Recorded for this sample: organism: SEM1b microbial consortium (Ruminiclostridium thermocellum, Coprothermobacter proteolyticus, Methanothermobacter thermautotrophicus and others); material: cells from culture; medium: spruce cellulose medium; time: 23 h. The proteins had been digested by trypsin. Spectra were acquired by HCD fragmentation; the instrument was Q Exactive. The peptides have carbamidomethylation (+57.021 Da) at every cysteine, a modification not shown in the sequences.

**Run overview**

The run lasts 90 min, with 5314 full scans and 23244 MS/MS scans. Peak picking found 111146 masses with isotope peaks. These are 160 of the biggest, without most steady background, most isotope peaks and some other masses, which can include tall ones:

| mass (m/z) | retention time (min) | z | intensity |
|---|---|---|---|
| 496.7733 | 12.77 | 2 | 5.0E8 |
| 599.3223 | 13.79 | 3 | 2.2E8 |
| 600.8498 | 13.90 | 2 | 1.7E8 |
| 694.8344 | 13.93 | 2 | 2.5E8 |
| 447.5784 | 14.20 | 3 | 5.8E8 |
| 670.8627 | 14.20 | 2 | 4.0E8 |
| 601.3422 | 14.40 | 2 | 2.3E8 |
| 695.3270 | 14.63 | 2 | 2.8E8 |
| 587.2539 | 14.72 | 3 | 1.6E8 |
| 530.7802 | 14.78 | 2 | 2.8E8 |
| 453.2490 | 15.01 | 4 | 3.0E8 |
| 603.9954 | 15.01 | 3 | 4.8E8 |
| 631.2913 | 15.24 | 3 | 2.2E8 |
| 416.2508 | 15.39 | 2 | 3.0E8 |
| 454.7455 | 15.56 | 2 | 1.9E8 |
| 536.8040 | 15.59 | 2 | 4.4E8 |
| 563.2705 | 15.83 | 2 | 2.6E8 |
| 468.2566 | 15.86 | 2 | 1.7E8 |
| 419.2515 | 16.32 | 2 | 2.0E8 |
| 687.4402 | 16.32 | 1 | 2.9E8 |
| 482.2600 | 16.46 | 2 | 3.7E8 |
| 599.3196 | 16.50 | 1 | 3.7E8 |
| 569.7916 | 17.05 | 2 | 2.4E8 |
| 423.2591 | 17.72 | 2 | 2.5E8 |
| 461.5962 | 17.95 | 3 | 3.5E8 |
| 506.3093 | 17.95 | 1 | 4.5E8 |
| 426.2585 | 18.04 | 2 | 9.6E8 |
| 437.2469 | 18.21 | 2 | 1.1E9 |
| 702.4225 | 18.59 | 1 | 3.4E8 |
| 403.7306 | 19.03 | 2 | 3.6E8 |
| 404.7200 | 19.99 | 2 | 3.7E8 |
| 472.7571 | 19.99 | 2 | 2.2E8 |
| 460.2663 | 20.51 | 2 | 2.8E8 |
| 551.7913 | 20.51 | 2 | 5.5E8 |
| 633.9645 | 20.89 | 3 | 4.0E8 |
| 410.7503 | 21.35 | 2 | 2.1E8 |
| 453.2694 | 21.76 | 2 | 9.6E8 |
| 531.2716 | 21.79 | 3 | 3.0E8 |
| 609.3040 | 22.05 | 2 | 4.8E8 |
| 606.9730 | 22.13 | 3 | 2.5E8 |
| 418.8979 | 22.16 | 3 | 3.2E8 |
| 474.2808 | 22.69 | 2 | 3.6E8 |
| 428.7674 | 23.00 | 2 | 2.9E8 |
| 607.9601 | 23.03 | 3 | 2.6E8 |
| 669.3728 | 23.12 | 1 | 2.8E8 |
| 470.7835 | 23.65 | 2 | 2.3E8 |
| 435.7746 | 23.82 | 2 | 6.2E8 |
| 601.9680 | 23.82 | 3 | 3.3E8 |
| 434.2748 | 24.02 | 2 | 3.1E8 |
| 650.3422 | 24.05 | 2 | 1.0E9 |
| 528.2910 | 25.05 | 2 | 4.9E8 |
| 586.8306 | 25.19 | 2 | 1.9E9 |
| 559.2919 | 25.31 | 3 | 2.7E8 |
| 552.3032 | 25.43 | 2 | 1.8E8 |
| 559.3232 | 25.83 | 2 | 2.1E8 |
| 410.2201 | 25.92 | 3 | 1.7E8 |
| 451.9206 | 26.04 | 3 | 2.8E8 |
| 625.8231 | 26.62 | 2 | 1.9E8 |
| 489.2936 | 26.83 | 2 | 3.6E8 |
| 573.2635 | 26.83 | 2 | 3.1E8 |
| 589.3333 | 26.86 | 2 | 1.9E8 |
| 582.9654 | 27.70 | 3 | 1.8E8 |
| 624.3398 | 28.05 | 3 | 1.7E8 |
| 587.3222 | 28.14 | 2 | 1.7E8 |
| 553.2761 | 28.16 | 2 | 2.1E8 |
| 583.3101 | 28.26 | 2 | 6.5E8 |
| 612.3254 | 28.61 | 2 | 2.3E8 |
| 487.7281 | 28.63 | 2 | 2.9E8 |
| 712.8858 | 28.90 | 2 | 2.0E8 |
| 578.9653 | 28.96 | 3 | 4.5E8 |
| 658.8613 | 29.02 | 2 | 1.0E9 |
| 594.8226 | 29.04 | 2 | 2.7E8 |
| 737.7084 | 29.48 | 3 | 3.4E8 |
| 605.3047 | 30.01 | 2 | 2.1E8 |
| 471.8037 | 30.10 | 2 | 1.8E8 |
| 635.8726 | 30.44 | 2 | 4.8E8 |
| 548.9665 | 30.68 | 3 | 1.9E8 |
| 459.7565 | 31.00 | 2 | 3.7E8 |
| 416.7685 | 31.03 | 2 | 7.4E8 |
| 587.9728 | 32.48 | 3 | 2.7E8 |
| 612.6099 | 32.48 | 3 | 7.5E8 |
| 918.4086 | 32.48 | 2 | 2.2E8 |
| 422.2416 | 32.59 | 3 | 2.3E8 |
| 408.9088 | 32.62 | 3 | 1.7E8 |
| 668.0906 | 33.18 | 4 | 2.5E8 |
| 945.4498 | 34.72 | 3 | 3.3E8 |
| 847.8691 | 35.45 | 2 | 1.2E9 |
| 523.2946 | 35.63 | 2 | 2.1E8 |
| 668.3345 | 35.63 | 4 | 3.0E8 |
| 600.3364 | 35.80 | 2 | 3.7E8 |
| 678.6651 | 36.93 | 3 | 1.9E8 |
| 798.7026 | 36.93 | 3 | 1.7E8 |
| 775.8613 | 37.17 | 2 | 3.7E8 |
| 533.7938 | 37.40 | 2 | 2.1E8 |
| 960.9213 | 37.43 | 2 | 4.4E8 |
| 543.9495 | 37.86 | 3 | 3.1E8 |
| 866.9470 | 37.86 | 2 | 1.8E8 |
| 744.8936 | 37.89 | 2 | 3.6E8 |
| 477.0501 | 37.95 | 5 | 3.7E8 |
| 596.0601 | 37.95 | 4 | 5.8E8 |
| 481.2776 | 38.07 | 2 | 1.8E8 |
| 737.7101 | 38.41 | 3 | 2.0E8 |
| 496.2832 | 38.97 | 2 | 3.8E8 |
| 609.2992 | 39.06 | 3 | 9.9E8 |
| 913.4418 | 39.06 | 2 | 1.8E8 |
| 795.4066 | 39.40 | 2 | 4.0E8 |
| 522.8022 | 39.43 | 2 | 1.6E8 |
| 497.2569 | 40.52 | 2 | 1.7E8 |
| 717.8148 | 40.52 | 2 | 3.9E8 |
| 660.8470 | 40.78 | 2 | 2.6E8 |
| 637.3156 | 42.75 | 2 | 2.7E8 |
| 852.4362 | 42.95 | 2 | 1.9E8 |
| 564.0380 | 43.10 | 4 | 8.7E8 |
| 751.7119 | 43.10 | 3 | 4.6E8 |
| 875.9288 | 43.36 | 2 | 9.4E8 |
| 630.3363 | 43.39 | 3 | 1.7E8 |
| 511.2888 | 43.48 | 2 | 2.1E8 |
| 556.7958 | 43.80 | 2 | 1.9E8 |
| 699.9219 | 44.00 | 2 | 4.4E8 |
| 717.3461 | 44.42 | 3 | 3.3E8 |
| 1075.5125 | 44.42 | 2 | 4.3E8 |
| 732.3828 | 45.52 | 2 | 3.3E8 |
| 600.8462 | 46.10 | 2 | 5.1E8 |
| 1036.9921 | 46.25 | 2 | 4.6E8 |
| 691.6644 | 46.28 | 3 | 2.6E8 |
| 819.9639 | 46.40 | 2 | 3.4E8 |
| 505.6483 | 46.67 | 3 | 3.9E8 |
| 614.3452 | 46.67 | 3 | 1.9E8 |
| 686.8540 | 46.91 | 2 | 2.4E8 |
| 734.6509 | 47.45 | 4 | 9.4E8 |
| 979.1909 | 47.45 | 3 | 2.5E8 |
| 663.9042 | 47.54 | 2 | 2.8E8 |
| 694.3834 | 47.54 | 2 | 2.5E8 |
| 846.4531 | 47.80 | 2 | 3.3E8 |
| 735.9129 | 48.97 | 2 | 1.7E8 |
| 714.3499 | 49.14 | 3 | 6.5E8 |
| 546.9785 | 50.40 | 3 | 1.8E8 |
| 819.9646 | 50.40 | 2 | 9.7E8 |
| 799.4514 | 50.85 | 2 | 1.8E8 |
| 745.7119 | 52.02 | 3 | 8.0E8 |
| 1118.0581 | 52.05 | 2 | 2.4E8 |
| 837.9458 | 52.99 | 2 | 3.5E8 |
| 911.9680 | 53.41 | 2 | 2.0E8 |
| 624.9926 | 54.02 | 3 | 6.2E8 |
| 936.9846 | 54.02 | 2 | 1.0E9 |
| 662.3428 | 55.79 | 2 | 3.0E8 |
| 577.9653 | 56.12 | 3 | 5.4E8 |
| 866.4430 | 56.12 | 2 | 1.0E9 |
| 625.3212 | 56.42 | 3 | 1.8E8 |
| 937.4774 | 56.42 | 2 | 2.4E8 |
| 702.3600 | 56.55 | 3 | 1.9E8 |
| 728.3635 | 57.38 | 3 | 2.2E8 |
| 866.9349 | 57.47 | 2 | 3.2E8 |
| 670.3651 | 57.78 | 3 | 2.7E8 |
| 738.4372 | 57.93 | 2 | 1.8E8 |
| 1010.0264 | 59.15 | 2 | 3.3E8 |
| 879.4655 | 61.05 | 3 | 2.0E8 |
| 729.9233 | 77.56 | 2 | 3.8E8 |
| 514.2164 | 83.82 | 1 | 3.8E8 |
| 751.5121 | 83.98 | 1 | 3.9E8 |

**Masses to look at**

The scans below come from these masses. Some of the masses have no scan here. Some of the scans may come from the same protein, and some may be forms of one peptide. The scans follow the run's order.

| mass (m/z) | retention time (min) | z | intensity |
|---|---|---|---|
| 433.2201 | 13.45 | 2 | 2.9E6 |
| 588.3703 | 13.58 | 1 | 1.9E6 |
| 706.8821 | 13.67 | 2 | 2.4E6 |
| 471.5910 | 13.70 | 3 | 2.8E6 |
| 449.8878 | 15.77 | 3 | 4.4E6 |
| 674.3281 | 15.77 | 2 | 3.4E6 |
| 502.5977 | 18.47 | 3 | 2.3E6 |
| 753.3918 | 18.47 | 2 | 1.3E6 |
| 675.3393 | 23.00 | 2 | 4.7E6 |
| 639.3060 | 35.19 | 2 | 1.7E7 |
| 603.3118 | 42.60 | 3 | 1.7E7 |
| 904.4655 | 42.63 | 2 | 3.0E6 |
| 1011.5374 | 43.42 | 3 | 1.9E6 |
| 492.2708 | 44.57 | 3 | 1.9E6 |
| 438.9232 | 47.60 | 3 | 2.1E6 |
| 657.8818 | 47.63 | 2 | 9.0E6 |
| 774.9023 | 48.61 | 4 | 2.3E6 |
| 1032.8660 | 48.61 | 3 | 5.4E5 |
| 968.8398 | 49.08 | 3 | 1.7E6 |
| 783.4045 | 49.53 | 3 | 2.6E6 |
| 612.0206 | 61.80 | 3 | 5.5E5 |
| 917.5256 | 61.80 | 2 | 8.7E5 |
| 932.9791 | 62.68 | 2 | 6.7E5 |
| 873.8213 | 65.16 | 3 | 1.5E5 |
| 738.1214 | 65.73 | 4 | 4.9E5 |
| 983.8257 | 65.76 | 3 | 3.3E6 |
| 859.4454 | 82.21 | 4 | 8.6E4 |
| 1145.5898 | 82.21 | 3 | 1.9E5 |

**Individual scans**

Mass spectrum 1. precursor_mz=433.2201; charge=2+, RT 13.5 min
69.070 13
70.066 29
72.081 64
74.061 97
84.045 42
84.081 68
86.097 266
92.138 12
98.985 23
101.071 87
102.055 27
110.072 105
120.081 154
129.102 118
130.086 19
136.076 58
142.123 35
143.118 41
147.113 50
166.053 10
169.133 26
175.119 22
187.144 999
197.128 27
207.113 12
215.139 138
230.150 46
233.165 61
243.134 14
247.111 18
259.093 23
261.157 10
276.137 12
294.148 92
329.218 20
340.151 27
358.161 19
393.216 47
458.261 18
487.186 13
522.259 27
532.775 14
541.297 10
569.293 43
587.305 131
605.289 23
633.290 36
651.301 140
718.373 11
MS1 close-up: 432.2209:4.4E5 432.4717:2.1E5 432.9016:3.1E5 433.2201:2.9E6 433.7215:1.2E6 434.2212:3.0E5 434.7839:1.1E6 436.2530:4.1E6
Candidates: {"TIEEVM(+15.99)K": "near certain"}
Source protein: Cysteine desulfurase IscS (iscS, A3DDC6, Acetivibrio thermocellus)
Peak annotations: a2 187.144, imm. L/I 86.097, y5 651.301, b2 215.139, y5-CH4SO 587.305, y1-H2O 129.102, a1 74.061, y2 294.148, imm. K-NH3 84.081, imm. V 72.081, y1 147.113, y3 393.216, y2-CH4SO 230.150, imm. E-H2O 84.045, y5-H2O 633.290, y4 522.259, b2-H2O 197.128, internal-EEV-H2O 340.151, imm. E 102.055, internal-EE 259.093, y3-CH4SO 329.218, internal-EEV 358.161, y1-NH3 130.086, y4-CH4SO 458.261, internal-VM(+15.99) 247.111, internal-IE 243.134, y2-H2O 276.137

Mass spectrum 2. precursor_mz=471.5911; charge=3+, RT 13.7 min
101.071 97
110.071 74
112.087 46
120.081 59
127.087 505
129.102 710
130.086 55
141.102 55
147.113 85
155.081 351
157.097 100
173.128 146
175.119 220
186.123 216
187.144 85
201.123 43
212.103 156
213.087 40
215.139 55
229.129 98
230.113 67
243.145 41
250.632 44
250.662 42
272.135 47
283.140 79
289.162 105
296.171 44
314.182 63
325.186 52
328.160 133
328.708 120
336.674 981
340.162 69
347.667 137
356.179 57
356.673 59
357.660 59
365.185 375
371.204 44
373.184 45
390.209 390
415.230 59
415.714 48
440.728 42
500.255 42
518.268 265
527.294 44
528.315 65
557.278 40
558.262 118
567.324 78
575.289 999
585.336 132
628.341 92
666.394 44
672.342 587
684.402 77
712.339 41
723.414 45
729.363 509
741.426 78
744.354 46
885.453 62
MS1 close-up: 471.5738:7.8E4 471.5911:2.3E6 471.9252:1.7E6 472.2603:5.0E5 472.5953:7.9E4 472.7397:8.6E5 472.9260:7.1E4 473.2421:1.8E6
Candidates: {"GKQTIGVGPGQTNR": "near certain"}
Source protein: Bifunctional purine biosynthesis protein PurH (purH, A3DEU9, Acetivibrio thermocellus)
Peak annotations: y5 575.289, y6^2 336.674, internal-GV-CO 129.102, y6 672.342, y7 729.363, internal-GP-CO 127.087, y3 390.209, y7^2 365.185, internal-GP 155.081, y4 518.268, y1 175.119, b2 186.123, internal-GPG 212.103, y6-NH3^2 328.160, b6 585.336, y5-NH3 558.262, y2 289.162, internal-GV 157.097, imm. Q 101.071, internal-TI-CO 187.144, internal-PGQ 283.140, b6-H2O 567.324, b8 741.426, b7 684.402, internal-GPGQ 340.162, internal-QT 230.113, b5 528.315, b3 314.182, y9 885.453, y7-NH3^2 356.673, b4 415.230, y7-H2O^2 356.179, internal-TI 215.139, y2-NH3 272.135, imm. R-NH3 112.087, y3-NH3 373.184, b8-H2O 723.414, y4-H2O^2 250.632, b7-H2O 666.394, b3-H2O 296.171, y4-H2O 500.255, y7-NH3 712.339, y5-H2O 557.278

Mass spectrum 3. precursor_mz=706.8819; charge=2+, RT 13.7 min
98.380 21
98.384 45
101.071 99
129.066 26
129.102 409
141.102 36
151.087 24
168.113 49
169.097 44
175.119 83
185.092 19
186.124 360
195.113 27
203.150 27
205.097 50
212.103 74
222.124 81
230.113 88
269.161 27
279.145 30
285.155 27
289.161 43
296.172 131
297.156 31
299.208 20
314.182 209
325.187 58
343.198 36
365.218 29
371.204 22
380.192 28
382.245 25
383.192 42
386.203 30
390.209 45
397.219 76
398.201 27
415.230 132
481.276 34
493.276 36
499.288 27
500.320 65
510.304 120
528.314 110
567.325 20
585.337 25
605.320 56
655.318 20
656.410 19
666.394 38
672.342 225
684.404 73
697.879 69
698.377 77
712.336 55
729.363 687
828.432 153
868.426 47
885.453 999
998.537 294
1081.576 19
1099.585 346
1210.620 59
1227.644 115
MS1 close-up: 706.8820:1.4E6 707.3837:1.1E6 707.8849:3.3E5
The same neutral mass as scan 2, at another charge and at about the same time. Shared peaks include that scan's b6, b7, y1, y2, y3, y6, y7 and y9.
Candidates: {"GKQTIGVGPGQTNR": "near certain"}
Source protein: Bifunctional purine biosynthesis protein PurH (purH, A3DEU9, Acetivibrio thermocellus)
Peak annotations: y9 885.453, y7 729.363, b2 186.124, y11 1099.585, y10 998.537, y6 672.342, b3 314.182, y8 828.432, b4 415.230, b3-H2O 296.172, b5-H2O 510.304, y12 1227.644, b5 528.314, imm. Q 101.071, internal-QT 230.113, y1 175.119, precursor-NH3^2 698.377, b4-H2O 397.219, internal-GPG 212.103, b7 684.404, precursor-H2O^2 697.879, a5 500.320, y12-NH3 1210.620, internal-QTI-H2O 325.187, y12-H2O^2 605.320, y7-NH3 712.336, b2-H2O 168.113, y9-NH3 868.426, y3 390.209, b2-NH3 169.097, y2 289.161, b7-H2O 666.394, internal-QTI 343.198, b3-NH3 297.156, b4-NH3 398.201, b6 585.337, y6-NH3 655.318, b6-H2O 567.325, a7 656.410, y11-H2O 1081.576

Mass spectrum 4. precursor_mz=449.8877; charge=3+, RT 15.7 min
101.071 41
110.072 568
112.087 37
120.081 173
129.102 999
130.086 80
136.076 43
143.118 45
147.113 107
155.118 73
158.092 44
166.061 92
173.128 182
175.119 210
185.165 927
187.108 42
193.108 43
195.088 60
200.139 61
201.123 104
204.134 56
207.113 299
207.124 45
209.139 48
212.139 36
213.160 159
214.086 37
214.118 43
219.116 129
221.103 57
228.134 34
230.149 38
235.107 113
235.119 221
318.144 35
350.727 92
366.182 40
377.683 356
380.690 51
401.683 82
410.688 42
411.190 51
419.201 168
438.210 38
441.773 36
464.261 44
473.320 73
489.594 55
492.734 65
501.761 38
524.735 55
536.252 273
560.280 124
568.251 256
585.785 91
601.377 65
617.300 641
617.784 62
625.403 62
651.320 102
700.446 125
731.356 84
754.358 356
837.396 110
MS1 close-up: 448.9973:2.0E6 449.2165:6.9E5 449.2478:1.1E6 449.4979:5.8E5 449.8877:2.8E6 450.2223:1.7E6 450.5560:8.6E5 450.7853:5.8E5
Candidates: {"IVSFM(+15.99)HGGAQER": "near certain"}
Source protein: Cysteine desulfurase IscS (iscS, A3DDC6, Acetivibrio thermocellus)
Peak annotations: a2 185.165, y6 617.300, imm. H 110.072, y7 754.358, y7^2 377.683, internal-SF-CO 207.113, y10-CH4SO^2 536.252, y10^2 568.251, y1 175.119, imm. F 120.081, b2 213.160, y5 560.280, internal-SF 235.107, y8-CH4SO 837.396, y11-CH4SO^2 585.785, b6 731.356, y9-CH4SO^2 492.734, y11^2 617.784, internal-HG 195.088, y9^2 524.735, y1-NH3 158.092, internal-VS 187.108, imm. Q 101.071, b6^2 366.182, imm. R-NH3 112.087

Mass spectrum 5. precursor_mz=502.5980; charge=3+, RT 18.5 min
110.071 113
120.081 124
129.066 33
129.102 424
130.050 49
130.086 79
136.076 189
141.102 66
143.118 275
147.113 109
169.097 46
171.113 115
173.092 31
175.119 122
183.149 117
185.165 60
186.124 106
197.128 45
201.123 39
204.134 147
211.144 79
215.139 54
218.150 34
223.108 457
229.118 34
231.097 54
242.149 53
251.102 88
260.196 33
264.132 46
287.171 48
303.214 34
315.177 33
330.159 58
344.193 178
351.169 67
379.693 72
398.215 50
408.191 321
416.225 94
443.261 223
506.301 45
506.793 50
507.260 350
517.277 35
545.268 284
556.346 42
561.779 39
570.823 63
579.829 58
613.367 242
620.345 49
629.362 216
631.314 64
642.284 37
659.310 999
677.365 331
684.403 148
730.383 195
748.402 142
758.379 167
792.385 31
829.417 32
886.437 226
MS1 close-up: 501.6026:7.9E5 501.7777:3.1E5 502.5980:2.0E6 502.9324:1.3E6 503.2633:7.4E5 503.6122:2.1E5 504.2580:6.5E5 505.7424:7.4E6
Candidates: {"RASTENVAGIVGM(+15.99)GK": "near certain"}
Source protein: Cysteine desulfurase IscS (iscS, A3DDC6, Acetivibrio thermocellus)
Peak annotations: b6 659.310, y1-H2O 129.102, y5 507.260, y7 677.365, y4 408.191, b5 545.268, internal-VA-CO 143.118, y7-CH4SO 613.367, b9 886.437, y5-CH4SO 443.261, a7 730.383, y4-CH4SO 344.193, b7 758.379, y8-CH4SO 684.403, y2 204.134, y8 748.402, internal-VA 171.113, y1 147.113, y2-H2O 186.124, b4 416.225, y1-NH3 130.086, b7^2 379.693, y3 351.169, y13-NH3^2 631.314, b6^2 330.159, internal-TE 231.097, internal-AGI 242.149, b4-H2O 398.215, y6 620.345, y3-CH4SO 287.171, b5-H2O^2 264.132, y6-CH4SO 556.346, b6-NH3 642.284, internal-AG 129.066, b3 315.177, b8 829.417

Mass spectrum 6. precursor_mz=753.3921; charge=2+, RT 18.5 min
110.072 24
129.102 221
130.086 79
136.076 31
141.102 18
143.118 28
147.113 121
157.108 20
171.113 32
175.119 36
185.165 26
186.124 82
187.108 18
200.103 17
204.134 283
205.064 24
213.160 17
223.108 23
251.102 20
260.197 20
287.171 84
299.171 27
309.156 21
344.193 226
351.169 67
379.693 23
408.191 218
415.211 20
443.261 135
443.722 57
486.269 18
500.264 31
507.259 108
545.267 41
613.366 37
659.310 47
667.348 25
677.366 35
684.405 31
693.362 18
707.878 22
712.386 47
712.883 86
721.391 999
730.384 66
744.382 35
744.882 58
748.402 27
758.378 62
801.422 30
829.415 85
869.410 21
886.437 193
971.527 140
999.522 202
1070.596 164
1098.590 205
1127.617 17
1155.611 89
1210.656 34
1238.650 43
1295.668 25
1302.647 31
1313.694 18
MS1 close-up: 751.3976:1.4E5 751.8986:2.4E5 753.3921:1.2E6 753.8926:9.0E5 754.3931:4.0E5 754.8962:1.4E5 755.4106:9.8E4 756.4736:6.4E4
Same neutral mass as scan 5, in a different charge state and at about the same time. The peaks in common include scan 5's b9, y1, y2, y3, y4, y5, y7 and y8.
Candidates: {"RASTENVAGIVGM(+15.99)GK": "near certain"}
Source protein: Cysteine desulfurase IscS (iscS, A3DDC6, Acetivibrio thermocellus)
Peak annotations: precursor-CH4SO^2 721.391, y2 204.134, y4-CH4SO 344.193, y1-H2O 129.102, y4 408.191, b11 1098.590, b10 999.522, b9 886.437, a11 1070.596, a10 971.527, y5-CH4SO 443.261, y1 147.113, y5 507.259, b12 1155.611, b8 829.415, y3-CH4SO 287.171, y2-H2O 186.124, y1-NH3 130.086, y3 351.169, a7 730.384, b7 758.378, precursor-NH3^2 744.882, b9^2 443.722, b6 659.310, b13-CH4SO 1238.650, b5 545.267, y7-CH4SO 613.366, precursor-H2O^2 744.382, y7 677.366, internal-VA 171.113, b13 1302.647, b10^2 500.264, y8-CH4SO 684.405, a8 801.422, internal-VA-CO 143.118, y8 748.402, internal-IV-CO 185.165, b14-CH4SO 1295.668, internal-GM(+15.99) 205.064, b7^2 379.693, b9-NH3 869.410, b8^2 415.211, y2-NH3 187.108, internal-IV 213.160, a12 1127.617

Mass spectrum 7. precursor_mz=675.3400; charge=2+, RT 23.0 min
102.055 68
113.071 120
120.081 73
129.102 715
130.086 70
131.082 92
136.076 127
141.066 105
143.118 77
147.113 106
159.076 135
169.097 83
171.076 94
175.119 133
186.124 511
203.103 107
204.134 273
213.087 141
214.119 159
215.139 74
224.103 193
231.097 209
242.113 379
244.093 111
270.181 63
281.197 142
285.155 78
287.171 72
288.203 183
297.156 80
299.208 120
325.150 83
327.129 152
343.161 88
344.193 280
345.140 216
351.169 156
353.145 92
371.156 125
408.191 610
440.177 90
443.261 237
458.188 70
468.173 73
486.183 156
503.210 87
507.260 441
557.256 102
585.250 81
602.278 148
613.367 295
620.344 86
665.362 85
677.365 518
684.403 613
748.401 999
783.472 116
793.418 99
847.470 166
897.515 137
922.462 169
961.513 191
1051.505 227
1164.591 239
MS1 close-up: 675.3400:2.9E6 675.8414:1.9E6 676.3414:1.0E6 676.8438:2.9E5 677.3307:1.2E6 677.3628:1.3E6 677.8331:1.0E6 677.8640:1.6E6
Compared with scan 6, the neutral mass is about 156.10 Da lighter. The peaks in common include that scan's y1, y2, y3, y4, y5, y7 and y8. Moved by the same mass: that scan's b6 to 503.210 (b5 here), b7 to 602.278 (b6 here).
Candidates: {"ASTENVAGIVGM(+15.99)GK": "near certain"}
Source protein: Cysteine desulfurase IscS (iscS, A3DDC6, Acetivibrio thermocellus)
Peak annotations: y8 748.401, y1-H2O 129.102, y8-CH4SO 684.403, y4 408.191, y7 677.365, y5 507.260, b3-H2O 242.113, y7-CH4SO 613.367, y4-CH4SO 344.193, y2 204.134, y5-CH4SO 443.261, internal-TEN 345.140, internal-TE 231.097, y10 961.513, y9 847.470, internal-NV 214.119, y3 351.169, b5-NH3 486.183, internal-TEN-H2O 327.129, b6 602.278, internal-TE-H2O 213.087, y10-CH4SO 897.515, b2 159.076, b4-H2O 371.156, y9-CH4SO 783.472, internal-EN 244.093, internal-TE-CO 203.103, y1 147.113, b2-H2O 141.066, a2 131.082, internal-ENV 343.161, b5 503.210, y6 620.344, internal-ENV-H2O 325.150, b6-NH3 585.250, internal-NVA 285.155, y3-CH4SO 287.171, y1-NH3 130.086, imm. E 102.055, internal-GIV 270.181
Probably co-isolated: GKLEEQTFEIR, charge 2, m/z 675.36; its peaks: y1 175.119, b2 186.124, y2 288.203, b3 299.208, y5 665.362, y6 793.418, y7 922.462, y8 1051.505, y9 1164.591

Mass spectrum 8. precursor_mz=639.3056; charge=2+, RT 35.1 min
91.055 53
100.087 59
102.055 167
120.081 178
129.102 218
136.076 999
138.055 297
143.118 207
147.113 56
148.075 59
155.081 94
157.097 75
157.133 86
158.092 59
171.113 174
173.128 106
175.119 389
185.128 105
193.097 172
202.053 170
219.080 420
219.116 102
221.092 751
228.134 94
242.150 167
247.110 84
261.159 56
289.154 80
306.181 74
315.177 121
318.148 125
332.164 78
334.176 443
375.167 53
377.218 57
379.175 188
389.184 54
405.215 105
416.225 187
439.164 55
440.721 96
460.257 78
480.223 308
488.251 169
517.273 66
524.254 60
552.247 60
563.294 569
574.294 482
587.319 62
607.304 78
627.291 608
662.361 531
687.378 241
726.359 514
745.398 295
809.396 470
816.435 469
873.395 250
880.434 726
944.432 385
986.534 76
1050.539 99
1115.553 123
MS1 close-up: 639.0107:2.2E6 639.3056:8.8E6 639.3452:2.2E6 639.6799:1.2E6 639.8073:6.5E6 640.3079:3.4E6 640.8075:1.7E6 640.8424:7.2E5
Candidates: {"YGIAM(+15.99)VFTGM(+15.99)R": "near certain"}
Source protein: Bifunctional purine biosynthesis protein PurH (purH, A3DEU9, Acetivibrio thermocellus)
Peak annotations: imm. Y 136.076, b2 221.092, y8-CH4SO 880.434, y5 627.291, y5-CH4SO 563.294, y6-CH4SO 662.361, y6 726.359, y7-CH4SO 809.396, b3 334.176, y1 175.119, y8 944.432, y4 480.223, y7 873.395, y3 379.175, y4-CH4SO 416.225, imm. F 120.081, a2 193.097, b5-CH4SO 488.251, internal-GIA 242.150, internal-AM(+15.99)V 318.148, y3-CH4SO 315.177, b4 405.215, y10-CH4SO 1050.539, precursor-CH4SO^2 607.304, internal-IAM(+15.99) 332.164, a3 306.181, b6-CH4SO 587.319, b5 552.247, a5 524.254, y1-NH3 158.092, a4 377.218, internal-GIAM(+15.99) 389.184

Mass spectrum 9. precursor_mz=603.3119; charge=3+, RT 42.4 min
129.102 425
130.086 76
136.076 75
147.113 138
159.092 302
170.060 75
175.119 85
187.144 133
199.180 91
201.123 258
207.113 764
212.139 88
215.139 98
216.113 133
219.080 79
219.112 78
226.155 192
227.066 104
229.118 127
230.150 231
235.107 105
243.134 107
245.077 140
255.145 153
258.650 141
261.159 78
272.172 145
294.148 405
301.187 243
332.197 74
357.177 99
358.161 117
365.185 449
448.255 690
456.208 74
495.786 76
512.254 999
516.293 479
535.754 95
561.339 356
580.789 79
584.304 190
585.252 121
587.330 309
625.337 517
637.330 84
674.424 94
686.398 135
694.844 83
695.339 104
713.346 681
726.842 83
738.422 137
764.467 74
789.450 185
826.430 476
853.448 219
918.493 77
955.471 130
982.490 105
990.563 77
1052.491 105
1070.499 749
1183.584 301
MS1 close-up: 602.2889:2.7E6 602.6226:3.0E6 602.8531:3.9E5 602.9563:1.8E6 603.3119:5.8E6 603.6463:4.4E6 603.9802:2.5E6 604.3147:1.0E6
Candidates: {"KPTQEELEDLIFAM(+15.99)K": "near certain"}
Source protein: Bifunctional purine biosynthesis protein PurH (purH, A3DEU9, Acetivibrio thermocellus)
Peak annotations: y4 512.254, b9 1070.499, y4-CH4SO 448.255, b6 713.346, y5 625.337, b7 826.430, y3 365.185, y1-H2O 129.102, y2 294.148, y5-CH4SO 561.339, b10 1183.584, internal-DL-CO 201.123, y3-CH4SO 301.187, y2-CH4SO 230.150, y7 853.448, b2 226.155, b5 584.304, y7-CH4SO 789.450, internal-ED 245.077, y1 147.113, y6 738.422, b8 955.471, internal-DL 229.118, internal-PTQEE 585.252, internal-LED 358.161, internal-EL 243.134, y8 982.490, b9-H2O 1052.491, internal-ED-H2O 227.066, b6-H2O 695.339, b6^2 357.177, internal-EL-CO 215.139, b9^2 535.754, y6-CH4SO 674.424, internal-AM(+15.99) 219.080, internal-FA 219.112, internal-IF 261.159, y8-CH4SO 918.493, y1-NH3 130.086, internal-IFA 332.197, internal-PTQE 456.208

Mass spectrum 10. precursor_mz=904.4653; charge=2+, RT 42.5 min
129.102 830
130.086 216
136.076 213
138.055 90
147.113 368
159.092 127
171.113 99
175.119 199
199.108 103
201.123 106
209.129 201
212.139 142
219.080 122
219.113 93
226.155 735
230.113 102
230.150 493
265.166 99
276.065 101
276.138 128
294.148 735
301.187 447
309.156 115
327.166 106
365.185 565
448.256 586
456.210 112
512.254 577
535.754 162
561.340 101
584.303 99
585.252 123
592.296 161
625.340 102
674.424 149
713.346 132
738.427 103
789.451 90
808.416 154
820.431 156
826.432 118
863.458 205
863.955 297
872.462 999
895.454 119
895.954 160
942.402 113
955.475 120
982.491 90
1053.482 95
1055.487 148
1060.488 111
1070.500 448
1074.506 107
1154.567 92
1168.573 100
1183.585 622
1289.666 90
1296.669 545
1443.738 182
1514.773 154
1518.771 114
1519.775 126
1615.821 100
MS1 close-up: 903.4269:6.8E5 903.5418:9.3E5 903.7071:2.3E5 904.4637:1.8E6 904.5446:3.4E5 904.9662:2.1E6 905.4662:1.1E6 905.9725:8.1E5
Same neutral mass as scan 9, in a different charge state and at about the same time. The peaks in common include scan 9's b10, y1, y2, y3, y4, y5, y6 and y8.
Candidates: {"KPTQEELEDLIFAM(+15.99)K": "near certain"}
Source protein: Bifunctional purine biosynthesis protein PurH (purH, A3DEU9, Acetivibrio thermocellus)
Peak annotations: precursor-CH4SO^2 872.462, y1-H2O 129.102, y2 294.148, b2 226.155, b10 1183.585, y4-CH4SO 448.256, y4 512.254, y3 365.185, b11 1296.669, y2-CH4SO 230.150, b9 1070.500, y3-CH4SO 301.187, y1 147.113, y1-NH3 130.086, b2-NH3 209.129, b12 1443.738, b9^2 535.754, b10^2 592.296, precursor-NH3^2 895.954, b13 1514.773, b7-H2O 808.416, y6-CH4SO 674.424, b6 713.346, y2-H2O 276.138, y13-CH4SO 13C 1519.775, internal-PTQEE 585.252, internal-AM(+15.99) 219.080, b8 955.475, precursor-H2O^2 895.454, b7 826.432, internal-PTQ-H2O 309.156, y13-CH4SO 1518.771, internal-PTQE 456.210, internal-PTQ 327.166, internal-PT 199.108, y6 738.427, internal-TQ 230.113, y5 625.340, y5-CH4SO 561.340, y14-CH4SO 1615.821, internal-PT-CO 171.113, b5 584.303, b9-NH3 1053.482, internal-FA 219.113, y11-CH4SO 1289.666, y8 982.491, y7-CH4SO 789.451

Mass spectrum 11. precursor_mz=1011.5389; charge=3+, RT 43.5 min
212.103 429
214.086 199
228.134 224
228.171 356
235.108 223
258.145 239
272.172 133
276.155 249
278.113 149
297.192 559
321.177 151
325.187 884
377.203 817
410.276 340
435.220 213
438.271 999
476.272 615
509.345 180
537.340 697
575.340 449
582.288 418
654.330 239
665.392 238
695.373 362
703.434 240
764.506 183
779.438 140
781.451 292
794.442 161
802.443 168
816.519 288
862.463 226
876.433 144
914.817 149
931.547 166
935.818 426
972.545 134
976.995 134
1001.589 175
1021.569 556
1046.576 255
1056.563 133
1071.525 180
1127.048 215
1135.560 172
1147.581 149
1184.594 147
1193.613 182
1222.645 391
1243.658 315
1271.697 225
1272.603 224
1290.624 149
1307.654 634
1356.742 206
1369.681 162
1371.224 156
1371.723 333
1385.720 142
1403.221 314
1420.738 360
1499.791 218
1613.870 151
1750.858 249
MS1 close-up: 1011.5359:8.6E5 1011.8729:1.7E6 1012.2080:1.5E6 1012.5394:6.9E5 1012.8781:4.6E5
Candidates: {"KVPGGLLVQNYNSELLNM(+15.99)DDLKVVTEK": "near certain"}
Source protein: Bifunctional purine biosynthesis protein PurH (purH, A3DEU9, Acetivibrio thermocellus)
Peak annotations: b9-NH3^2 438.271, internal-PGGL 325.187, y3 377.203, internal-PGGLLV 537.340, y11 1307.654, y4 476.272, y5 575.340, internal-PGG 212.103, y25^3 935.818, y12 1420.738, b2 228.171, y25-CH4SO^2 13C 1371.723, y11-CH4SO 1243.658, y25^2 1403.221, y7 816.519, y9 1046.576, y2 276.155, y6 703.434, y2-H2O 258.145, y11^2 654.330, internal-GGL 228.134, b14 1499.791, y12-CH4SO 1356.742, b8 764.506, y10 1193.613, y8 931.547, y25-CH4SO^2 1371.224, y11-NH3 1290.624, y20^2 1184.594

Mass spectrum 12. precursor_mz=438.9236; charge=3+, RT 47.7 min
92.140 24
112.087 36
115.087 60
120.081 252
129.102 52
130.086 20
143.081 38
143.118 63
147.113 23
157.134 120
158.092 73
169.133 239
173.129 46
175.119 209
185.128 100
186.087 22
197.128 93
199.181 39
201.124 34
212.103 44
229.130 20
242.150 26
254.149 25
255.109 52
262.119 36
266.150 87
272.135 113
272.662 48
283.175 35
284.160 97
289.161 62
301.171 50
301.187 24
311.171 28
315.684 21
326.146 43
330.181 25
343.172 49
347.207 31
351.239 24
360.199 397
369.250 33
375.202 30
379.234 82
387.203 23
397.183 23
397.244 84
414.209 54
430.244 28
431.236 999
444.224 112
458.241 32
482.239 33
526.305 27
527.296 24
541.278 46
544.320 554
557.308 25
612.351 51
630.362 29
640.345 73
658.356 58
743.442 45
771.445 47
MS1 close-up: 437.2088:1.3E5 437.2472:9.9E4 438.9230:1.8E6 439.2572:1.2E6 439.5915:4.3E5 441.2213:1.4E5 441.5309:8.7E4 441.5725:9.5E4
Candidates: {"PVSIFGGIIAANR": "near certain"}
Source protein: Bifunctional purine biosynthesis protein PurH (purH, A3DEU9, Acetivibrio thermocellus)
Peak annotations: y4 431.236, y3 360.199, imm. F 120.081, a2 169.133, y1 175.119, internal-IA-CO 157.134, y2-NH3 272.135, internal-IA 185.128, b3 284.160, b2 197.128, b3-H2O 266.150, b4 397.244, b4-H2O 379.234, b7-H2O 640.345, y1-NH3 158.092, y2 289.161, internal-AA-CO 115.087, b7 658.356, y4-NH3 414.209, y3-NH3 343.172, y5^2 272.662, b8 771.445, internal-SI-CO 173.129, a8 743.442, internal-AA 143.081, imm. R-NH3 112.087, internal-FGG 262.119, internal-SI 201.124, a4 369.250, internal-IFGG 375.202, a7 630.362, b5-H2O 526.305, y5-NH3 527.296, internal-AN 186.087

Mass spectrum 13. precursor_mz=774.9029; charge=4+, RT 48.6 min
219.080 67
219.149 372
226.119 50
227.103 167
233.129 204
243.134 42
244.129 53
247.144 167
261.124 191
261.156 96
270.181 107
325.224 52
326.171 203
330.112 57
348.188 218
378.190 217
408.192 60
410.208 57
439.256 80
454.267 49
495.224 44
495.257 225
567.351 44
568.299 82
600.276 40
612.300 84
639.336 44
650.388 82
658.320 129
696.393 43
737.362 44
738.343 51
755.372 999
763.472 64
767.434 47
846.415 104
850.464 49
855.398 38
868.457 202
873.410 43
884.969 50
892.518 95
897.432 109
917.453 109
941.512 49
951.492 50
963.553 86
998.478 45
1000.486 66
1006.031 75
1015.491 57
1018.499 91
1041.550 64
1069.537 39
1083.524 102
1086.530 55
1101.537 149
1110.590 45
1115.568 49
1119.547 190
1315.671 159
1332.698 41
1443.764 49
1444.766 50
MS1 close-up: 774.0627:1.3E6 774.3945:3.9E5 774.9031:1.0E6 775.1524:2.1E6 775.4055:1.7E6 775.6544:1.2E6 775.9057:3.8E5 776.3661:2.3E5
Candidates: {"FVYLDHAATTPVKPEVLEAM(+15.99)LPYFSNK": "near certain"}
Source protein: Cysteine desulfurase IscS (iscS, A3DDC6, Acetivibrio thermocellus)
Peak annotations: y6 755.372, a2 219.149, y4 495.257, y3 348.188, y6^2 378.190, internal-PY-CO 233.129, internal-PEV 326.171, y7 868.457, internal-PY 261.124, b10 1119.547, internal-PE 227.103, b2 247.144, b12 1315.671, b10-H2O 1101.537, y5 658.320, b8 917.453, b7 846.415, y2 261.156, b9 1018.499, internal-PEVLE 568.299, internal-PVKPEV 650.388, internal-PEVL 439.256, b18^2 1006.031, internal-AM(+15.99) 219.080, b9-H2O 1000.486, b19^2 1041.550, internal-PYF 408.192, y8 1015.491, b3 410.208, y9 1086.530, y2-NH3 244.129, internal-PVK 325.224, y6-NH3 738.343, b16^2 884.969, b13 13C 1444.766, y8-CH4SO 951.492, internal-VKPE 454.267, b17^2 941.512, b13 1443.764, y6-H2O 737.362, internal-PYFS 495.224, internal-PEVLEA 639.336, internal-LE 243.134

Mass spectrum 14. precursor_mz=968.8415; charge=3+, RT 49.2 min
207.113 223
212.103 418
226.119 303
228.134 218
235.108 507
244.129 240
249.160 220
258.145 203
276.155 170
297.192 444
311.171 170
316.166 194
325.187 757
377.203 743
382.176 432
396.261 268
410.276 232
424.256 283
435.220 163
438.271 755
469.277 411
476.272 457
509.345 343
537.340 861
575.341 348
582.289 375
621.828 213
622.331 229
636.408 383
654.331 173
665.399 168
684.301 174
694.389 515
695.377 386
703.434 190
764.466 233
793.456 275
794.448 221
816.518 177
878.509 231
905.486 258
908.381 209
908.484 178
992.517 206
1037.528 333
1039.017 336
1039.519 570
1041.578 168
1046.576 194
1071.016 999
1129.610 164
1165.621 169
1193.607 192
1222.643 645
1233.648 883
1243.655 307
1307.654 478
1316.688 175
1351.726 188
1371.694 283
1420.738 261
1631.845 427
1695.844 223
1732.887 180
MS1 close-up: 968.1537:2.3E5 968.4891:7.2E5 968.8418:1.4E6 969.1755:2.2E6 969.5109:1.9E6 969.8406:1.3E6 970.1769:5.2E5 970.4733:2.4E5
Relative to scan 11, the neutral mass is about 128.09 Da lighter. The peaks in common include scan 11's y5, y6, y7, y9, y10, y11, y11^2 and y12. Shifted by that mass: that scan's b8 to 636.408 (b7 here), b14 to 1371.694 (b13 here).
Candidates: {"VPGGLLVQNYNSELLNM(+15.99)DDLKVVTEK": "very likely"}
Source protein: Bifunctional purine biosynthesis protein PurH (purH, A3DEU9, Acetivibrio thermocellus)
Peak annotations: y18^2 1071.016, b6 537.340, internal-PGGL 325.187, internal-PGGLL 438.271, y3 377.203, y11 1307.654, y4 476.272, internal-PGG 212.103, b7 636.408, y5 575.341, a6 509.345, y11-CH4SO 1243.655, b13 1371.694, b5 424.256, a5 396.261, y12 1420.738, b8 764.466, b9 878.509, y11-CH4SO^2 622.331, internal-GGL 228.134, y2-H2O 258.145, y9 1046.576, y10 1193.607, y6 703.434, y7 816.518, y11^2 654.331, b4 311.171, y2 276.155, b10 1041.578, y10-CH4SO 1129.610

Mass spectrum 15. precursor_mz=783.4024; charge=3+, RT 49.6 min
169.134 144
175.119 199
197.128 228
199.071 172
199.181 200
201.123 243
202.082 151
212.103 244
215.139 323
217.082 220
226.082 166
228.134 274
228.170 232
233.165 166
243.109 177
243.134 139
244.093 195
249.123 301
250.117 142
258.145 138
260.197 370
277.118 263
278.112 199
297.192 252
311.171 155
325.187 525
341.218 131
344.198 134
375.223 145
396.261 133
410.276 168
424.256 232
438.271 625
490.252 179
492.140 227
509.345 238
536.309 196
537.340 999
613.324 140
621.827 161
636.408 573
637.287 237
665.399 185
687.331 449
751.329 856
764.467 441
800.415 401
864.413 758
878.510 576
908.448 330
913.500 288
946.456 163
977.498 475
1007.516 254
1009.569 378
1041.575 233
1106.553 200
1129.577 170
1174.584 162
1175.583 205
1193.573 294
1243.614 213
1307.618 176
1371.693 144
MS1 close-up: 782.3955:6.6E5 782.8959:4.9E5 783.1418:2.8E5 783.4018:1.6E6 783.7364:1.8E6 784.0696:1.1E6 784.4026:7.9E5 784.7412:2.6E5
Against scan 14, the neutral mass is about 556.32 Da lighter. Recurring here: scan 14's b4, b5, b6, b7, b8, b9, b10 and b13. Shifted by that mass: that scan's y7 to 260.197 (y2 here), y9 to 490.252 (y4 here), y10 to 637.287 (y5 here), y11 to 751.329 (y6 here), y12 to 864.413 (y7 here).
Candidates: {"VPGGLLVQNYNSELLNM(+15.99)DDLK": "near certain"}
Source protein: Bifunctional purine biosynthesis protein PurH (purH, A3DEU9, Acetivibrio thermocellus)
Peak annotations: b6 537.340, y6 751.329, y7 864.413, internal-PGGLL 438.271, b9 878.510, b7 636.408, internal-PGGL 325.187, y8 977.498, y6-CH4SO 687.331, b8 764.467, y7-CH4SO 800.415, y2 260.197, internal-EL-CO 215.139, y10 1193.573, y8-CH4SO 913.500, internal-VQ 228.134, internal-PGG 212.103, a6 509.345, y5 637.287, b10 1041.575, b5 424.256, b2 197.128, internal-NM(+15.99)DD 492.140, internal-SE 217.082, y11-CH4SO 1243.614, internal-NY 278.112, y4 490.252, internal-QN 243.109, y11 1307.618, internal-SE-H2O 199.071, y10-CH4SO 1129.577, b4 311.171, internal-NS 202.082, y3 375.223, b13 1371.693, a2 169.134, internal-NY-CO 250.117, internal-EL 243.134, a5 396.261, internal-LVQ 341.218

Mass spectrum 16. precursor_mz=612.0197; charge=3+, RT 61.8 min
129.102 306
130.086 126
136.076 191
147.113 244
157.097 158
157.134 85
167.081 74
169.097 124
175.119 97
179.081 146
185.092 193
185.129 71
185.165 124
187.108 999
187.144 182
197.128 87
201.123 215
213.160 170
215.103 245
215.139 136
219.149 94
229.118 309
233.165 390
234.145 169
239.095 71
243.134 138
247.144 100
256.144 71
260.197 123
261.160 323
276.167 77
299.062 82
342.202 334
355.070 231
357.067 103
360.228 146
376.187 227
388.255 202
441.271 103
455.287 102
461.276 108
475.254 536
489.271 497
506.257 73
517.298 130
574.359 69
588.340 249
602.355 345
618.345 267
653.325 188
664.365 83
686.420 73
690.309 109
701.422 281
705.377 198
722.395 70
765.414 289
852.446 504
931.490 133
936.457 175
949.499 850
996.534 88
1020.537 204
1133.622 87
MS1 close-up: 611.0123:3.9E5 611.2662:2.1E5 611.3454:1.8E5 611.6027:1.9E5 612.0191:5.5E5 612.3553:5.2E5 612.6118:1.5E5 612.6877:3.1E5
Candidates: {"IFVEIVIAPSFTEGALK": "near certain"}
Source protein: Bifunctional purine biosynthesis protein PurH (purH, A3DEU9, Acetivibrio thermocellus)
Peak annotations: y9 949.499, y9^2 475.254, y8 852.446, b4 489.271, a2 233.165, b5 602.355, internal-VEI 342.202, b2 261.160, internal-VE 229.118, y1-H2O 129.102, y7 765.414, b6 701.422, y6 618.345, y1 147.113, internal-FVE 376.187, internal-VE-CO 201.123, y10 1020.537, y4 388.255, internal-PS 185.092, internal-IV 213.160, internal-PS-CO 157.097, b3 360.228, internal-EI 243.134, internal-EI-CO 215.139, y9-H2O 931.490, y5 517.298, y1-NH3 130.086, internal-AP 169.097, internal-IV-CO 185.165, y2 260.197, a4 461.276, internal-VEIV 441.271, internal-EIVI 455.287, internal-FV 247.144, internal-FV-CO 219.149, y11 1133.622, internal-IA-CO 157.134, internal-PS-H2O 167.081, internal-IA 185.129, a5 574.359

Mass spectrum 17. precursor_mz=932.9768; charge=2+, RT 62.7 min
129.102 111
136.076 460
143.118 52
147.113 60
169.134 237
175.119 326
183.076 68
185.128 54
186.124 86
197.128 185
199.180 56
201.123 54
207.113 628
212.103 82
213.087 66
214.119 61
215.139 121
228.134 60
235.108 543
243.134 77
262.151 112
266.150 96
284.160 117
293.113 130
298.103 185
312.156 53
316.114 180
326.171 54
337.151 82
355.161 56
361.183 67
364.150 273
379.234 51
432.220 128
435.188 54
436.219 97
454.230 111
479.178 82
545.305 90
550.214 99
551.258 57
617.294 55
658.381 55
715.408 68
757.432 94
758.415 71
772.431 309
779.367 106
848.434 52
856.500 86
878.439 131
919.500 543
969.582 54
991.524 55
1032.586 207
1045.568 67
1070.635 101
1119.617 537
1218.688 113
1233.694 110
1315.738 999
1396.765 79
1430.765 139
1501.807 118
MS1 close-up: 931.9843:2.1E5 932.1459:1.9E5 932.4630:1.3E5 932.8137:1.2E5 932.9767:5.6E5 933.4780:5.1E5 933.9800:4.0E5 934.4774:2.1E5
Candidates: {"AYEADPVSIFGGIIAAN(+0.98)R": "near certain"}
Source protein: Bifunctional purine biosynthesis protein PurH (purH, A3DEU9, Acetivibrio thermocellus)
Peak annotations: y13 1315.738, a2 207.113, b2 235.108, y9 919.500, y11 1119.617, imm. Y 136.076, y1 175.119, y8 772.431, b3 364.150, internal-PV-CO 169.134, y10 1032.586, internal-PV 197.128, internal-EAD-H2O 298.103, internal-EAD 316.114, y14 1430.765, internal-YE 293.113, y4 432.220, y15 1501.807, internal-PVS 284.160, y12 1218.688, b5 550.214, internal-PVS-H2O 266.150, y5 545.305, internal-YEAD 479.178, y7 715.408, y3 361.183, internal-DP 213.087, internal-GGI 228.134, b4 435.188, internal-SI 201.123, internal-IA 185.128, internal-DPV 312.156

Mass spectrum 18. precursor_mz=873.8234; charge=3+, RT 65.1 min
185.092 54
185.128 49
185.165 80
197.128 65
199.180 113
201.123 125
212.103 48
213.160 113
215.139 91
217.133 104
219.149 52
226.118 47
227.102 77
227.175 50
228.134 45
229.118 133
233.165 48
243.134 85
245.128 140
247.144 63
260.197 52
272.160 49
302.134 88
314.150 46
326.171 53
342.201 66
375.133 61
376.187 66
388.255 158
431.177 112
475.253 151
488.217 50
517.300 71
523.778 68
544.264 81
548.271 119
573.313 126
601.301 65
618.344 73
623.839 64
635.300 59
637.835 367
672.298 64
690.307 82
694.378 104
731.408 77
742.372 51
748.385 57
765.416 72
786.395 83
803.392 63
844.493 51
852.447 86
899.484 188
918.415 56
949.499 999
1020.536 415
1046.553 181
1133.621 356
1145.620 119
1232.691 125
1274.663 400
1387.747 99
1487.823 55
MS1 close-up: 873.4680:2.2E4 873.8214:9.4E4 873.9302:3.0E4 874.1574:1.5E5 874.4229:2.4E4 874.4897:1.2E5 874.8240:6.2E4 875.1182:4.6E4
Relative to scan 16, this peptide measures about 785.41 Da heavier. Recurring here: that scan's y5, y6, y7, y8, y9, y9^2, y10 and y11. Shifted by that mass: scan 16's b2 to 1046.553 (b9 here), b3 to 1145.620 (b10 here), b4 to 1274.663 (b11 here), b5 to 1387.747 (b12 here).
Candidates: {"TAEEINKIFVEIVIAPSFTEGALK": "very likely"}
Source protein: Bifunctional purine biosynthesis protein PurH (purH, A3DEU9, Acetivibrio thermocellus)
Peak annotations: y9 949.499, y10 1020.536, b11 1274.663, b11^2 637.835, y11 1133.621, b8 899.484, b9 1046.553, y4 388.255, y9^2 475.253, internal-VE 229.118, b10^2 573.313, internal-VE-CO 201.123, y12 1232.691, b10 1145.620, internal-IV 213.160, b4 431.177, b12^2 694.378, b12 1387.747, internal-EI-CO 215.139, b3 302.134, y8 852.447, internal-EI 243.134, b7 786.395, b5 544.264, internal-IV-CO 185.165, y6 618.344, y7 765.416, y5 517.300, b9^2 523.778, internal-FVE 376.187, internal-VEI 342.201, internal-FV 247.144, y7-NH3 748.385, internal-PS 185.092, internal-FV-CO 219.149, y2 260.197, internal-IA 185.128, internal-IN 228.134

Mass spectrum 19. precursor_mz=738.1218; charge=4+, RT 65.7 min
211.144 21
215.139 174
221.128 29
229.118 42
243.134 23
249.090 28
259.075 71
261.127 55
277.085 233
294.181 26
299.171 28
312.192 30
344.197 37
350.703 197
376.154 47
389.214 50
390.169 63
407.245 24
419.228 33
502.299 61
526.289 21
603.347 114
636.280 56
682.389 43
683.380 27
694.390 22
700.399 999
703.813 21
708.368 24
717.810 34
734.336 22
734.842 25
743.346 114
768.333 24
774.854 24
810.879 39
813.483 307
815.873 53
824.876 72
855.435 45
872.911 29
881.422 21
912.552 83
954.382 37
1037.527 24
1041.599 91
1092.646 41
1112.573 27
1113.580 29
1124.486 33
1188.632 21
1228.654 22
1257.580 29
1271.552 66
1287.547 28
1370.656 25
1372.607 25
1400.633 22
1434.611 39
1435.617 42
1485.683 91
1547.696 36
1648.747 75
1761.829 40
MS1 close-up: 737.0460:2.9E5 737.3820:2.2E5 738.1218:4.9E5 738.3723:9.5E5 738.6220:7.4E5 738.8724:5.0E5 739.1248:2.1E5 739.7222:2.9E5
Candidates: {"LTFGIENTHEDIDYLM(+15.99)EVLPTIVDR": "near certain"}
Source protein: Cysteine desulfurase IscS (iscS, A3DDC6, Acetivibrio thermocellus)
Peak annotations: y6 700.399, y7 813.483, internal-M(+15.99)E 277.085, y6^2 350.703, b2 215.139, b13^2 743.346, y5 603.347, y9 1041.599, b13 1485.683, y8 912.552, b14 1648.747, b14^2 824.876, internal-M(+15.99)E-H2O 259.075, internal-LM(+15.99)E 390.169, y4 502.299, internal-LM(+15.99) 261.127, b14-H2O^2 815.873, y3 389.214, internal-M(+15.99)EV 376.154, y6-H2O 682.389, internal-DI 229.118, b15 1761.829, b3-H2O 344.197, b4 419.228, internal-LPT 312.192, b15-NH3^2 872.911, b11 1257.580, internal-M(+15.99)E-CO 249.090, internal-LPT-H2O 294.181, b13-H2O^2 13C 734.842, b12 1370.656, y7^2 407.245, internal-IE 243.134, b13-H2O^2 734.336, b15^2 881.422, internal-PTIVD 526.289, y10 1188.632, internal-LP 211.144

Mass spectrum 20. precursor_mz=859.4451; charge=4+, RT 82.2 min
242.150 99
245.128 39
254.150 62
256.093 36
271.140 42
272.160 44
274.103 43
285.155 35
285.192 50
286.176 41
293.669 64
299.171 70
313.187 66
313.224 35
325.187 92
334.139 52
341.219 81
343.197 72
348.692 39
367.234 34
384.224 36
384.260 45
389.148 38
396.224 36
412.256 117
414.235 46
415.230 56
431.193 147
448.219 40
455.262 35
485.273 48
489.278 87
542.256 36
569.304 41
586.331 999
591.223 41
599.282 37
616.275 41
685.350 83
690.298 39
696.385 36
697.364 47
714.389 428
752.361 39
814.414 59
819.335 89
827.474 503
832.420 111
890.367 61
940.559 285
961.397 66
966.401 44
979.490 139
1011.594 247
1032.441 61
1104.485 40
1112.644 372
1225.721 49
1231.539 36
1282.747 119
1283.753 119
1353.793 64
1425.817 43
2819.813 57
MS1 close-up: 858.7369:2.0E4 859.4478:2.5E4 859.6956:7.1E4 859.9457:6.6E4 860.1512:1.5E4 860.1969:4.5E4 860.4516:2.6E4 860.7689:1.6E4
Candidates: {"GAVLASDAFFPFADCVEAAAAAGITAIIQPGGSIR": "very likely"}
Source protein: Bifunctional purine biosynthesis protein PurH (purH, A3DEU9, Acetivibrio thermocellus)
Peak annotations: y6 586.331, y8 827.474, y7 714.389, y11 1112.644, y9 940.559, y10 1011.594, internal-PFAD 431.193, b10 979.490, y13 13C 1283.753, y13 1282.747, b5 412.256, b9 832.420, internal-IQ 242.150, y5 489.278, b8 685.350, b4 341.219, internal-AGIT 343.197, internal-AAGI 313.187, y6^2 293.669, y14 1353.793, internal-LAS-H2O 254.150, b9-H2O 814.414, y4-NH3 415.230, internal-DAF 334.139, y12 1225.721, y7-NH3 697.364, a5 384.260, internal-LAS 272.160, internal-ASD 274.103, internal-AAAG 271.140, internal-PFADC 591.223, y6-NH3 569.304, internal-ITA 286.176, y7-H2O^2 348.692, internal-FP 245.128, internal-CVE 389.148, internal-IQPG 396.224, internal-ASD-H2O 256.093, y7-H2O 696.385, y6-NH3^2 285.155, a4 313.224

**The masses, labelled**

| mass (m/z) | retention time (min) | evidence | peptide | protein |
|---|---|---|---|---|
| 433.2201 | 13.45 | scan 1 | TIEEVM(+15.99)K | iscS |
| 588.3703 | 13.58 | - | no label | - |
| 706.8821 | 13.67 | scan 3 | GKQTIGVGPGQTNR | purH |
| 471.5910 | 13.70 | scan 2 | GKQTIGVGPGQTNR | purH |
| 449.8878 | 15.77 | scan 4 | IVSFM(+15.99)HGGAQER | iscS |
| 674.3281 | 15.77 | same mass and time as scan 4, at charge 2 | IVSFM(+15.99)HGGAQER | iscS |
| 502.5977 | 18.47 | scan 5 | RASTENVAGIVGM(+15.99)GK | iscS |
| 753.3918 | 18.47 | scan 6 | RASTENVAGIVGM(+15.99)GK | iscS |
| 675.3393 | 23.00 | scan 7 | ASTENVAGIVGM(+15.99)GK | iscS |
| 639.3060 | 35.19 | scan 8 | YGIAM(+15.99)VFTGM(+15.99)R | purH |
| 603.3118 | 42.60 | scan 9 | KPTQEELEDLIFAM(+15.99)K | purH |
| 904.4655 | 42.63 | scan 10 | KPTQEELEDLIFAM(+15.99)K | purH |
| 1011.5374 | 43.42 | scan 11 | KVPGGLLVQNYNSELLNM(+15.99)DDLKVVTEK | purH |
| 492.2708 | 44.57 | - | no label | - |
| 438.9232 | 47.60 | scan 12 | PVSIFGGIIAANR | purH |
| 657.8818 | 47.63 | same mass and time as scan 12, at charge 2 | PVSIFGGIIAANR | purH |
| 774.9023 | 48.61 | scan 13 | FVYLDHAATTPVKPEVLEAM(+15.99)LPYFSNK | iscS |
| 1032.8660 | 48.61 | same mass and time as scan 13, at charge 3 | FVYLDHAATTPVKPEVLEAM(+15.99)LPYFSNK | iscS |
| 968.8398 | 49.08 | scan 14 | VPGGLLVQNYNSELLNM(+15.99)DDLKVVTEK | purH |
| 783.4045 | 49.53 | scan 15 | VPGGLLVQNYNSELLNM(+15.99)DDLK | purH |
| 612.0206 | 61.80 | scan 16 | IFVEIVIAPSFTEGALK | purH |
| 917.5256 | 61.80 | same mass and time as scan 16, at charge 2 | IFVEIVIAPSFTEGALK | purH |
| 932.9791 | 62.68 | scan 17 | AYEADPVSIFGGIIAAN(+0.98)R | purH |
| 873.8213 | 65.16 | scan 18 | TAEEINKIFVEIVIAPSFTEGALK | purH |
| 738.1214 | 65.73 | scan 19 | LTFGIENTHEDIDYLM(+15.99)EVLPTIVDR | iscS |
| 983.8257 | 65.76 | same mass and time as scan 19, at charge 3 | LTFGIENTHEDIDYLM(+15.99)EVLPTIVDR | iscS |
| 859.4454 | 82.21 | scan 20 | GAVLASDAFFPFADCVEAAAAAGITAIIQPGGSIR | purH |
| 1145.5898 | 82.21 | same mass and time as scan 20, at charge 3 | GAVLASDAFFPFADCVEAAAAAGITAIIQPGGSIR | purH |

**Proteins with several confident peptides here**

- Scans 1, 4, 5, 6, 7, 13 and 19: 6 peptides of Cysteine desulfurase IscS (iscS, A3DDC6, Acetivibrio thermocellus). These scans cover residues 6-32, 223-234, 237-251, 274-280 and 355-379 of its 394 residues.
- Scans 2, 3, 8, 9, 10, 11, 12, 14, 15, 16, 17, 18 and 20: 11 peptides of Bifunctional purine biosynthesis protein PurH (purH, A3DEU9, Acetivibrio thermocellus). These scans cover residues 294-311, 317-340, 369-410, 425-438, 455-489 and 500-510 of its 514 residues.